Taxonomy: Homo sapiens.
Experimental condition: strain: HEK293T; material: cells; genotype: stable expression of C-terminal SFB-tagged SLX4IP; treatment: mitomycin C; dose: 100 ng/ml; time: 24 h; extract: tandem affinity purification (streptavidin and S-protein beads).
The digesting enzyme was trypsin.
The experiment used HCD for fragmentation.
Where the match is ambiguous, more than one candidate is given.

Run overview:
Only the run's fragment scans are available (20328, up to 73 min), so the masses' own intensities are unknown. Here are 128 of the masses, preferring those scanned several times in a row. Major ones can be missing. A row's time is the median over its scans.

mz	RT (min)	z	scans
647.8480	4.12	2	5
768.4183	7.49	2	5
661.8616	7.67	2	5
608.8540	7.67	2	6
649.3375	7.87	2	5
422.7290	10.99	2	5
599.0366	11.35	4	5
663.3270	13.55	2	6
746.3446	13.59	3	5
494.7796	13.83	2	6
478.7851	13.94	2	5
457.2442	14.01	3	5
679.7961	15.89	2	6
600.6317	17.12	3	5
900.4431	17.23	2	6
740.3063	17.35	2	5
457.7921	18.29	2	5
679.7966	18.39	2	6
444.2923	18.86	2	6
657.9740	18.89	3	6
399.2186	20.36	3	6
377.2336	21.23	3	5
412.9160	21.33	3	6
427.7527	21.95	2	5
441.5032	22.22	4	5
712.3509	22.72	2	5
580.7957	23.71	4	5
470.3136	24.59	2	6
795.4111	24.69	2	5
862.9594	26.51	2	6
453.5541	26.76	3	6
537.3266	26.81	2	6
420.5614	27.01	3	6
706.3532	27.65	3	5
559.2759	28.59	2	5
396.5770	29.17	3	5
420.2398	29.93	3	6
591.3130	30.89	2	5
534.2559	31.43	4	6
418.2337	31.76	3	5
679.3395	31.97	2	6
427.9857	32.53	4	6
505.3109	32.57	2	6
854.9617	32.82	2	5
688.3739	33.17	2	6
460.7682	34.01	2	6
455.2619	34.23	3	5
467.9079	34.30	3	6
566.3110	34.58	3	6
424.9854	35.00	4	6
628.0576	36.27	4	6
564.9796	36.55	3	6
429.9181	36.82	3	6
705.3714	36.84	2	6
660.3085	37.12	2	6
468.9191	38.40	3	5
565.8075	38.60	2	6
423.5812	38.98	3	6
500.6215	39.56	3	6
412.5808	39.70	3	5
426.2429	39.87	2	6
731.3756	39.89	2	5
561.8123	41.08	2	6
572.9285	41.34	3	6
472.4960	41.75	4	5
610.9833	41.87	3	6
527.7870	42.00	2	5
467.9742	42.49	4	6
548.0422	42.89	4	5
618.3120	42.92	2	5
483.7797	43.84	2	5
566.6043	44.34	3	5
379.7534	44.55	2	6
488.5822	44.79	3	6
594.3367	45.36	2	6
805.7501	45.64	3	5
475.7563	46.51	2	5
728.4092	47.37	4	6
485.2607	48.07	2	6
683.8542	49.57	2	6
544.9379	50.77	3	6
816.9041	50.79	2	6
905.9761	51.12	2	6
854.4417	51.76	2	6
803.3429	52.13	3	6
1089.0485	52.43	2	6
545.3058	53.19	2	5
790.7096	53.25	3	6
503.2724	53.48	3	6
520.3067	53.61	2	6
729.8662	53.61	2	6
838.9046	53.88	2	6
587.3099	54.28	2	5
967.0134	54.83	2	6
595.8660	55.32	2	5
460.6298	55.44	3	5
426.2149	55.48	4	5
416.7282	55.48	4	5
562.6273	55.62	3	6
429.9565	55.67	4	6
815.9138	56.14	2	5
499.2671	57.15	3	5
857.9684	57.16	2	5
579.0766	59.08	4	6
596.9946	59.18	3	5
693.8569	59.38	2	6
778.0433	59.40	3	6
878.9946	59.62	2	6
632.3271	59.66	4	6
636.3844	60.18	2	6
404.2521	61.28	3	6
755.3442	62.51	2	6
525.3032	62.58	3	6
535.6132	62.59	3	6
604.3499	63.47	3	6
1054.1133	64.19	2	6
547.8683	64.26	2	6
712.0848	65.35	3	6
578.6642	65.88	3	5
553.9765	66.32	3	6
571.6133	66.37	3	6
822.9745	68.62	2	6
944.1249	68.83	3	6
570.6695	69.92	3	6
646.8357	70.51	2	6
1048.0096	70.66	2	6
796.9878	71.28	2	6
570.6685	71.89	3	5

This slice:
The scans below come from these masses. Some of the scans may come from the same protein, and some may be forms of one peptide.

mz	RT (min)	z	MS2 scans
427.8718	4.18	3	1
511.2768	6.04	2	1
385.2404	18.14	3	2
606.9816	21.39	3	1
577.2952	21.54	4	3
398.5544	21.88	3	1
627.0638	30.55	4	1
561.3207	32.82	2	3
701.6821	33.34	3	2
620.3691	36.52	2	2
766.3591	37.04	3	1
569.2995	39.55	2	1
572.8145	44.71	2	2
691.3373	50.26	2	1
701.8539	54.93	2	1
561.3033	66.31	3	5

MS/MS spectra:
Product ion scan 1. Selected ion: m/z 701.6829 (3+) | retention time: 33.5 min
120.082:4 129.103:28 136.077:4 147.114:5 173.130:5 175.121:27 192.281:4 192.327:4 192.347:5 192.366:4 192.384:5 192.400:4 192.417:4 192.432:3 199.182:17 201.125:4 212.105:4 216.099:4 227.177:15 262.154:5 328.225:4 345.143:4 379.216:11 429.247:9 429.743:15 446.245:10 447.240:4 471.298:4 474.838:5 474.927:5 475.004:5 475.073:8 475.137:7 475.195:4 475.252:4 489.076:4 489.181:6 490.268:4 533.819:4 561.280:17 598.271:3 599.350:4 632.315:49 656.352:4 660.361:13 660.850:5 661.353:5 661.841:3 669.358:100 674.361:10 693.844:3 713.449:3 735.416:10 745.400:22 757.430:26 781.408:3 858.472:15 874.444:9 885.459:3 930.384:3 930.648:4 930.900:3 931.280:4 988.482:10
Assignment: KVW(diox)LDPNETNEIANANSR
Probability correct: 85%
Lower-ranked matches: something unlisted (15%)
Source protein: Large ribosomal subunit protein eL19 (RPL19, P84098)
Fragment annotation:
* 175.121 = y1
* 262.154 = y2
* 345.143 = NET internal
* 446.245 = b3
* 447.240 = y4
* 561.280 = y5
* 632.315 = y6
* 656.352 = b5-H2O
* 674.361 = b5
* 745.400 = y7
* 874.444 = y8
* 885.459 = b7
* 988.482 = y9

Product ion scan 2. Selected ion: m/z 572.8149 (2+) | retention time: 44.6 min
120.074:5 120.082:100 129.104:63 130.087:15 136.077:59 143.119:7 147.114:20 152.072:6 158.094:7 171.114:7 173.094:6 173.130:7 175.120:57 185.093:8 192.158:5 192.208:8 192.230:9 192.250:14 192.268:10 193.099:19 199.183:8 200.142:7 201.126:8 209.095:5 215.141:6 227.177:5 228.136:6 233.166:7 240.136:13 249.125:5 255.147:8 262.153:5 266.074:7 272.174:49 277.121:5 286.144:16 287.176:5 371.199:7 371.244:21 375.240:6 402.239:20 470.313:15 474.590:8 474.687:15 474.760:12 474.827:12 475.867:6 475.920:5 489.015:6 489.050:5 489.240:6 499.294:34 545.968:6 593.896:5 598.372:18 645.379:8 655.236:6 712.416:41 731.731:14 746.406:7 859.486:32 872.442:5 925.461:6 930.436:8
Assignment: GDIFNQVVPR
Probability correct: 99%
Source protein: NAD-dependent protein deacetylase sirtuin-1 (SIRT1, Q96EB6)
Fragment annotation:
* 120.082 = imm(F)
* 158.094 = y1-NH3
* 175.120 = y1
* 255.147 = y2-NH3
* 272.174 = y2
* 286.144 = b3
* 371.244 = y3
* 470.313 = y4
* 598.372 = y5
* 712.416 = y6
* 859.486 = y7

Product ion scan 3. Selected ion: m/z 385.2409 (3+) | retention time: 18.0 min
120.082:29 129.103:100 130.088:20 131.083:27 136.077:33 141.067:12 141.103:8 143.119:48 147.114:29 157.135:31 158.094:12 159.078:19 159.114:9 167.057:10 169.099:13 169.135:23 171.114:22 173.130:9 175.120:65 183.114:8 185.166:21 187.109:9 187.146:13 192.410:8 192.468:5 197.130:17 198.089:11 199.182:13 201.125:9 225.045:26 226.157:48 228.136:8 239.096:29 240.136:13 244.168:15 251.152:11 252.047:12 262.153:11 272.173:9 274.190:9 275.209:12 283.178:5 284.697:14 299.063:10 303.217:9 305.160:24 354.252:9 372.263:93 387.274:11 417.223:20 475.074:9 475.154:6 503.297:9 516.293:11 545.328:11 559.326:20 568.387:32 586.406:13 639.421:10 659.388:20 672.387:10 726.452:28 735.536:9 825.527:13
Assignment: GTGIVSAPVPKK
Probability correct: 99%
Source protein: Small ribosomal subunit protein uS5 (RPS2, P15880)
Fragment annotation:
* 129.103 = y1-H2O
* 130.088 = y1-NH3
* 131.083 = a2
* 141.067 = b2-H2O
* 147.114 = y1
* 159.078 = b2
* 198.089 = b3-H2O
* 275.209 = y2
* 284.697 = y5++
* 354.252 = y3-H2O
* 372.263 = y3
* 568.387 = y5
* 639.421 = y6
* 726.452 = y7
* 825.527 = y8

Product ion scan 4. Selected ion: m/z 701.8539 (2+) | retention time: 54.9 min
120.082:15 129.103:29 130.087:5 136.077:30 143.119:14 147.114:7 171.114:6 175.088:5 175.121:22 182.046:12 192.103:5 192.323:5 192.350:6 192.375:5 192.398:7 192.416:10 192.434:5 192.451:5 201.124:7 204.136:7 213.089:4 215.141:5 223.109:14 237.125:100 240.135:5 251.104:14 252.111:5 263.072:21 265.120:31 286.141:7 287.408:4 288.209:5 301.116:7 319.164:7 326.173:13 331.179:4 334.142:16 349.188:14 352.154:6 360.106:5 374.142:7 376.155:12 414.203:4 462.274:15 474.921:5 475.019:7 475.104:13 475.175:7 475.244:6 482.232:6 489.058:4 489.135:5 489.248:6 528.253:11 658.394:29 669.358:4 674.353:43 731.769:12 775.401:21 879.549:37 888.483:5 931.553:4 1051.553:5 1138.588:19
Assignment: TYSYLTPDLW(ox)K
Probability correct: 90%
Source protein: Small ribosomal subunit protein uS5 (RPS2, P15880)
Fragment annotation:
* 129.103 = y1-H2O
* 130.087 = y1-NH3
* 136.077 = imm(Y)
* 147.114 = y1
* 213.089 = PD internal
* 215.141 = LT internal
* 223.109 = YS-CO internal
* 237.125 = a2
* 251.104 = YS internal
* 265.120 = b2
* 326.173 = PDL internal
* 331.179 = y2-H2O
* 334.142 = b3-H2O
* 349.188 = y2
* 352.154 = b3
* 462.274 = y3
* 528.253 = PDLW(ox) internal
* 674.353 = y5
* 775.401 = y6
* 888.483 = y7
* 1051.553 = y8
* 1138.588 = y9

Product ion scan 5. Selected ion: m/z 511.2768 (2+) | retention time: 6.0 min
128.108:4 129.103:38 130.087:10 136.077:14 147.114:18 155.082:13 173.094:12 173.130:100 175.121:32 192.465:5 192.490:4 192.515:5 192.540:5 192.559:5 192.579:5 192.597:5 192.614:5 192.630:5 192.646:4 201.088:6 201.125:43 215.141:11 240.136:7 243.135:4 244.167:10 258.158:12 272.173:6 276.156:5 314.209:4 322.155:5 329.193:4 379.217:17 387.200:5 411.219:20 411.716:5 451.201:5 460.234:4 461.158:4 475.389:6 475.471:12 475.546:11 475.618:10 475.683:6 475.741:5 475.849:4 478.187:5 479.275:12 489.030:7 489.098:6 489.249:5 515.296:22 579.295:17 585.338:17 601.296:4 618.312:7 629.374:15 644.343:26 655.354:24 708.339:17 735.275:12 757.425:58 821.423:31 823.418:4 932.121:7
Assignment: TVLEKEM(ox)R
Probability correct: 99%
Source protein: GTP-binding protein 4 (GTPBP4, Q9BZE4)
Fragment annotation:
* 173.130 = a2
* 175.121 = y1
* 201.125 = b2
* 258.158 = y2-CH4SO
* 314.209 = b3
* 322.155 = y2
* 379.217 = y6-CH4SO++
* 387.200 = y3-CH4SO
* 411.219 = y6++
* 451.201 = y3
* 479.275 = precursor-CH4SO++
* 515.296 = y4-CH4SO
* 579.295 = y4
* 644.343 = y5-CH4SO
* 708.339 = y5
* 757.425 = y6-CH4SO
* 821.423 = y6

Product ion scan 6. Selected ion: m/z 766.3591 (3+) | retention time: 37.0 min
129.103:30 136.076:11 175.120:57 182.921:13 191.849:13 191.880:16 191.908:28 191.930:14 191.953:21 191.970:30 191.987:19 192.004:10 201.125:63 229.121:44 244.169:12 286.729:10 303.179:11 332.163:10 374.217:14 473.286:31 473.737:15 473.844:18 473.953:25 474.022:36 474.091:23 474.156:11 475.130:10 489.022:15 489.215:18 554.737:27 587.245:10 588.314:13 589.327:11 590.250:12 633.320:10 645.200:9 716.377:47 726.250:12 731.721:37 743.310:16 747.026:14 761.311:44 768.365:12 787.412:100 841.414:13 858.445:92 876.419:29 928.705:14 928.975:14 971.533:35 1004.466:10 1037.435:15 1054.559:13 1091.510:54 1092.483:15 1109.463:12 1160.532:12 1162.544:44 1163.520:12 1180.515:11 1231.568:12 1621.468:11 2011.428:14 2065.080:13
Assignment: ADRDESSP(ox)YAAM(ox)LAAQDVAQR
Probability correct: 75%
Lower-ranked matches: something unlisted (25%)
Source protein: Small ribosomal subunit protein uS11 (RPS14, P62263), if the peptide is right
Fragment annotation:
* 136.076 = imm(Y)
* 175.120 = y1
* 303.179 = y2
* 332.163 = AM(ox)L internal
* 374.217 = y3
* 473.286 = y4
* 554.737 = b10++
* 587.245 = b5
* 588.314 = y5
* 590.250 = b11++
* 716.377 = y6
* 761.311 = b7
* 787.412 = y7
* 841.414 = y8-NH3
* 858.445 = y8
* 971.533 = y9
* 1037.435 = b9

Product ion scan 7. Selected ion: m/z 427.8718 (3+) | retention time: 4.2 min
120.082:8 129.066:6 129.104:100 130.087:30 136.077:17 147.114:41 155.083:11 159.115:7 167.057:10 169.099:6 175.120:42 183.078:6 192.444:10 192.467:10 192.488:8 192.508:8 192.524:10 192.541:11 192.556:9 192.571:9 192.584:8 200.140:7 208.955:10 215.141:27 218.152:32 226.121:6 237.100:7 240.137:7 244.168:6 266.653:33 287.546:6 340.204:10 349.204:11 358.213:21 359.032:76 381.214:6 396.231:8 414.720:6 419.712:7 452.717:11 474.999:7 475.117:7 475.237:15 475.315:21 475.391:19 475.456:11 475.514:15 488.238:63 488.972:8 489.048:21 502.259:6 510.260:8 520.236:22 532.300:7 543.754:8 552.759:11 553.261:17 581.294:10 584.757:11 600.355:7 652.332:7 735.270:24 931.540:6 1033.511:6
Assignment: IEASSM(ox)DGSGRR
Probability correct: 90%
Source protein: Low-density lipoprotein receptor-related protein 4 (LRP4, O75096)
Fragment annotation:
* 175.120 = y1
* 215.141 = a2
* 266.653 = y5++
* 488.238 = b5
* 520.236 = y10++
* 532.300 = y5
* 552.759 = y11-CH4SO++
* 584.757 = y11++

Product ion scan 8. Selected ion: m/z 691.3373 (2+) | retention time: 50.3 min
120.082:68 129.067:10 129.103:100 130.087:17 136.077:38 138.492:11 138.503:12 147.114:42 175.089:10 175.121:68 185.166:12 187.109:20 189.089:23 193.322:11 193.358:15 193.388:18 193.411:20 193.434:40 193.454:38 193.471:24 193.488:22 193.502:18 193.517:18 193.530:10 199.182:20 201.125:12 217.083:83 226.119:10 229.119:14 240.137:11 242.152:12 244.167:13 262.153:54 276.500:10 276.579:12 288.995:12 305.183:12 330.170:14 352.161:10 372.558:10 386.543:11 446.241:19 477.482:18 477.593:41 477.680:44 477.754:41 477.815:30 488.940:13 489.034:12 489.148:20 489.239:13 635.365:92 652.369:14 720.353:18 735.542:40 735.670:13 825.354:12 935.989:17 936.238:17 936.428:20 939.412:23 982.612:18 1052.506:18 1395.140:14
Assignment: SELLNELM(diox)DSAK
Probability correct: 85%
Lower-ranked matches: something unlisted (15%)
Source protein: Small ribosomal subunit protein mS39 (PTCD3, Q96EY7)
Fragment annotation:
* 129.103 = y1-H2O
* 130.087 = y1-NH3
* 147.114 = y1
* 189.089 = a2
* 201.125 = y2-NH3
* 217.083 = b2
* 305.183 = y3
* 330.170 = b3
* 939.412 = y8
* 1052.506 = y9

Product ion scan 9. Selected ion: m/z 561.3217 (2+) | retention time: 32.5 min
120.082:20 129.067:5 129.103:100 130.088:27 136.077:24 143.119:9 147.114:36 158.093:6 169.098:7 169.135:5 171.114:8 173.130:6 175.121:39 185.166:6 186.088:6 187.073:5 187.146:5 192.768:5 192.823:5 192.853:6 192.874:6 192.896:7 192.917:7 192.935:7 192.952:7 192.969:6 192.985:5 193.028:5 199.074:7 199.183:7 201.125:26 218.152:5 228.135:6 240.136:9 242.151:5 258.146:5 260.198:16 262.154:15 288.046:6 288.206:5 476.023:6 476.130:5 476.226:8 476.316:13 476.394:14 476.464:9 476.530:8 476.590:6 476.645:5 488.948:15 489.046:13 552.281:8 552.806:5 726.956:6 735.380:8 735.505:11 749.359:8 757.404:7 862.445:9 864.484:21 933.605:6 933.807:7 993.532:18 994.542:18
Assignment: KELKM(diox)AEIK
Probability correct: 85%
Lower-ranked matches: something unlisted (15%)
Source protein: Condensin complex subunit 3 (NCAPG, Q9BPX3)
Fragment annotation:
* 129.103 = y1-H2O
* 130.088 = y1-NH3
* 147.114 = y1
* 240.136 = b2-H2O
* 258.146 = b2
* 260.198 = y2
* 552.806 = precursor-NH3++
* 862.445 = b7
* 864.484 = y7
* 993.532 = y8
* 994.542 = y8 M+1

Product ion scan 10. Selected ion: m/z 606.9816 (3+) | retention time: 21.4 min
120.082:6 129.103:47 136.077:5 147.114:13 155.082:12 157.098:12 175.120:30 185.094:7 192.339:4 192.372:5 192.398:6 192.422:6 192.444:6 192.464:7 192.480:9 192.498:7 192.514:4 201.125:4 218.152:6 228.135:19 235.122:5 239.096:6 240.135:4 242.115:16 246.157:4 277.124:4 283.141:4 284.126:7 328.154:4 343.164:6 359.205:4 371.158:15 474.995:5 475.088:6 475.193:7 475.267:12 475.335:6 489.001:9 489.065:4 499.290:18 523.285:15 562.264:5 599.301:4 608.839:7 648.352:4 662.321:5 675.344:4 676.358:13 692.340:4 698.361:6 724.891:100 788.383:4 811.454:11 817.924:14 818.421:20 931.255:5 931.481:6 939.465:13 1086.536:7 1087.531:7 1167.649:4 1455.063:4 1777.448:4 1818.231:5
Assignment: SPGEPGGAAPEREVPAAAR
Probability correct: 90%
Source protein: NAD-dependent protein deacetylase sirtuin-1 (SIRT1, Q96EB6)
Fragment annotation:
* 157.098 = a2
* 175.120 = y1
* 185.094 = b2
* 240.135 = AAP internal
* 242.115 = b3
* 246.157 = y2
* 283.141 = PGGA internal
* 284.126 = PGE internal
* 343.164 = a4
* 371.158 = b4
* 676.358 = y14++
* 724.891 = y15++
* 817.924 = y17++
* 818.421 = y17++ M+1
Further peaks fit a co-eluting peptide: KFTYLGSQDR, charge 2, m/z 607.82; its peaks: y5 562.264, y6 675.344, y8 939.465, y9 1086.536

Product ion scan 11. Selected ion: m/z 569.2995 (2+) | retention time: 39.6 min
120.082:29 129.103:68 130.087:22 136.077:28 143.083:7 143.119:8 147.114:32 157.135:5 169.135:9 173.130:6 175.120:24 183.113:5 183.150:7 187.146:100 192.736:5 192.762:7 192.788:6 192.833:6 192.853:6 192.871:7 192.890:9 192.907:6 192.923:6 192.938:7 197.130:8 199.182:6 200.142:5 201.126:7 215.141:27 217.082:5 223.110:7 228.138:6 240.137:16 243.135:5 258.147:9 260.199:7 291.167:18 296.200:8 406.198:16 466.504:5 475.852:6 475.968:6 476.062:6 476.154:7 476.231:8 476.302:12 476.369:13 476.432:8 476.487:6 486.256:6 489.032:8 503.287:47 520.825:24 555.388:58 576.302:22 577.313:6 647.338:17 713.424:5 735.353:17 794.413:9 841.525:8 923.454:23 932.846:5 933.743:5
Assignment: TIEFAGLDGSK
Probability correct: 99%
Source protein: Low-density lipoprotein receptor-related protein 4 (LRP4, O75096)
Fragment annotation:
* 120.082 = imm(F)
* 129.103 = y1-H2O
* 130.087 = y1-NH3
* 147.114 = y1
* 187.146 = a2
* 197.130 = b2-H2O
* 215.141 = b2
* 291.167 = y3
* 406.198 = y4
* 576.302 = y6
* 647.338 = y7
* 794.413 = y8
* 923.454 = y9

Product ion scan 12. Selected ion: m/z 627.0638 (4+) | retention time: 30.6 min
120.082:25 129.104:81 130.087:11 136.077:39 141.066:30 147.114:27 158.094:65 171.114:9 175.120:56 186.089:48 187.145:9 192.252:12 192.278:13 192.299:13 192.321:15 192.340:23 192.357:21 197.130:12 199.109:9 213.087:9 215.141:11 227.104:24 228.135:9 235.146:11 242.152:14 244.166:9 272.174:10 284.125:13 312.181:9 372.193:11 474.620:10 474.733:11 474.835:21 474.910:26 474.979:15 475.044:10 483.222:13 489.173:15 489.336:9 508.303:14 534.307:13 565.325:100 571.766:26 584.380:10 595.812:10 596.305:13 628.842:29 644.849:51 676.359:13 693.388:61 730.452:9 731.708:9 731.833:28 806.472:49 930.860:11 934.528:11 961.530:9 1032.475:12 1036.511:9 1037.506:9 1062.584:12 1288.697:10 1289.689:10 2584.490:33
Assignment: NAGEIGEM(ox)KDGVPEGAQLQGPVHR
Probability correct: 90%
Source protein: Isoform 2 of Y-box-binding protein 3 (YBX3, P16989-2)
Fragment annotation:
* 158.094 = a2
* 175.120 = y1
* 186.089 = b2
* 284.125 = PEG internal
* 312.181 = y2
* 483.222 = PEGAQ internal
* 508.303 = y4
* 565.325 = y5
* 596.305 = PEGAQL internal
* 644.849 = y12++
* 676.359 = y6-NH3
* 693.388 = y6
* 806.472 = y7
* 934.528 = y8
* 1062.584 = y10
* 1288.697 = y12

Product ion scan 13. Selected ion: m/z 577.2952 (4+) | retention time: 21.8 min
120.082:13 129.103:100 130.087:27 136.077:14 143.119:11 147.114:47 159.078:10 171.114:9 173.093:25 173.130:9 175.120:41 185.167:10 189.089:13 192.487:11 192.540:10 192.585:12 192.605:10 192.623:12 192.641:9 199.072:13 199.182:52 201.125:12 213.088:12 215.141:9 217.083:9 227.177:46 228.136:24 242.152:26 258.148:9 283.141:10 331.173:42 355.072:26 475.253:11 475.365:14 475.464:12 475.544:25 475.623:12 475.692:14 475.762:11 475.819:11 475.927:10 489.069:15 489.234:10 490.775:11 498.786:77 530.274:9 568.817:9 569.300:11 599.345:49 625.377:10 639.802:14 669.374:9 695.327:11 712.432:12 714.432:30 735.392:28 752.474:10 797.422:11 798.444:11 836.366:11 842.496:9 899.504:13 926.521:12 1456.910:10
Assignment: no reliable match

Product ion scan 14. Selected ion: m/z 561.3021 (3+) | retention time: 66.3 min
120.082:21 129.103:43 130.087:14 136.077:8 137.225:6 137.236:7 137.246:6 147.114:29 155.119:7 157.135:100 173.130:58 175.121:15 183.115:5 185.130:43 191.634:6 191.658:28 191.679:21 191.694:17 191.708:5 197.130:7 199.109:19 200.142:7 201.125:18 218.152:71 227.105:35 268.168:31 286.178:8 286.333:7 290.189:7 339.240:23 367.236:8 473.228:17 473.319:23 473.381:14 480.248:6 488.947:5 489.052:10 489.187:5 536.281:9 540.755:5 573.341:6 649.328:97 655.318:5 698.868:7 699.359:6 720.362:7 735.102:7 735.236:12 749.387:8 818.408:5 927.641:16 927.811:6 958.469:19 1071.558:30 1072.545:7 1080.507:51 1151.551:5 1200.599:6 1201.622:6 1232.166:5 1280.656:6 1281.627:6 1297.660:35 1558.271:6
Assignment: no confident match

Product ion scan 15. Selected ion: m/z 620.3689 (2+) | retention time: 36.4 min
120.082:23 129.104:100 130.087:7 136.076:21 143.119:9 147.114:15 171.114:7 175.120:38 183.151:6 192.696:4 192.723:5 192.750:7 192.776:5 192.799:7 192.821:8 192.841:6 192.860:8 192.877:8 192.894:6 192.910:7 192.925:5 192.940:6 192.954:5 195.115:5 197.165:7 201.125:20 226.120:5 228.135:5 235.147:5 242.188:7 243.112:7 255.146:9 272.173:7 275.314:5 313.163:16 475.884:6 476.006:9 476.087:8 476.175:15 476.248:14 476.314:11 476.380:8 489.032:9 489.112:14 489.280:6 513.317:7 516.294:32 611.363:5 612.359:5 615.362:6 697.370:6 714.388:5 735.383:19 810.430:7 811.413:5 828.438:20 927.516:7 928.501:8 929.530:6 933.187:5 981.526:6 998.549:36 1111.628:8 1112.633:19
Assignment: KLALKW(kyn)HPDK
Probability correct: 25%
Lower-ranked matches: something unlisted (75%)
Source protein: DnaJ homolog subfamily B member 6 (DNAJB6, O75190) (or a close relative), if the peptide is right
Fragment annotation:
* 129.104 = y1-H2O
* 130.087 = y1-NH3
* 147.114 = y1
* 242.188 = b2
* 611.363 = precursor-H2O++
* 927.516 = y7
* 981.526 = y8-NH3
* 998.549 = y8
* 1111.628 = y9

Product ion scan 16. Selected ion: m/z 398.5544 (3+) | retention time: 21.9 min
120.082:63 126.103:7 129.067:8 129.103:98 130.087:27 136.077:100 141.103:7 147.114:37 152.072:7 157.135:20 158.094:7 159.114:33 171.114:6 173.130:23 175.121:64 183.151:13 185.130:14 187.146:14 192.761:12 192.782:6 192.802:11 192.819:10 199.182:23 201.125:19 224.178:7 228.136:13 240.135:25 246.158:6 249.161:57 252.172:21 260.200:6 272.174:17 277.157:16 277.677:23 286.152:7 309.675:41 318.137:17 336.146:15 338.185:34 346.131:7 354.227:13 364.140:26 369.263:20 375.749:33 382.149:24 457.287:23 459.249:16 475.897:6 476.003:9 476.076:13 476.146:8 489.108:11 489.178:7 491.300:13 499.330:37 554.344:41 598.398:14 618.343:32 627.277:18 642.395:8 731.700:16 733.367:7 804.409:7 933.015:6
Assignment: LYLADPM(ox)KAR
Probability correct: 99%
Source protein: Signal recognition particle 9 kDa protein (SRP9, P49458)
Fragment annotation:
* 136.077 = imm(Y)
* 158.094 = y1-NH3
* 175.121 = y1
* 246.158 = y2
* 249.161 = a2
* 277.157 = b2
* 277.677 = y5-CH4SO++
* 309.675 = y5++
* 457.287 = y4-CH4SO
* 459.249 = y8++
* 554.344 = y5-CH4SO
* 618.343 = y5
* 733.367 = y6
* 804.409 = y7

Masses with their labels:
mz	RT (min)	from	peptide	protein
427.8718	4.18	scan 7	IEASSM(ox)DGSGRR	LRP4
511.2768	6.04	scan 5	TVLEKEM(ox)R	GTPBP4
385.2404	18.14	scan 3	GTGIVSAPVPKK	RPS2
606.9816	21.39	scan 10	SPGEPGGAAPEREVPAAAR	SIRT1
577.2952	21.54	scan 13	unknown	-
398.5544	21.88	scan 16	LYLADPM(ox)KAR	SRP9
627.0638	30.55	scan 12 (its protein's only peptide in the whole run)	NAGEIGEM(ox)KDGVPEGAQLQGPVHR	YBX3 (rests on one peptide)
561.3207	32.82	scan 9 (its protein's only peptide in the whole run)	KELKM(diox)AEIK	NCAPG (rests on one peptide)
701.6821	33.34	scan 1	KVW(diox)LDPNETNEIANANSR	RPL19
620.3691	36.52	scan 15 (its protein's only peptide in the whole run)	KLALKW(kyn)HPDK (only a guess)	DNAJB6 (or a close relative), if the peptide is right (rests on one peptide)
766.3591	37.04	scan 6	ADRDESSP(ox)YAAM(ox)LAAQDVAQR (uncertain)	RPS14, if the peptide is right
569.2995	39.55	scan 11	TIEFAGLDGSK	LRP4
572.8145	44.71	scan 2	GDIFNQVVPR	SIRT1
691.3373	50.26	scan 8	SELLNELM(diox)DSAK	PTCD3
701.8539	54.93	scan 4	TYSYLTPDLW(ox)K	RPS2
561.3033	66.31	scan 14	unknown	-

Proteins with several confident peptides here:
- Scans 2 and 10: 2 peptides of NAD-dependent protein deacetylase sirtuin-1 (SIRT1, Q96EB6). These scans cover residues 47-65 and 385-394 of its 747 residues.
- Scans 3 and 4: 2 peptides of Small ribosomal subunit protein uS5 (RPS2, P15880). These scans cover residues 201-212 and 247-257 of its 293 residues.
- Scans 7 and 11: 2 peptides of Low-density lipoprotein receptor-related protein 4 (LRP4, O75096). These scans cover residues 579-590 and 926-936 of its 1905 residues.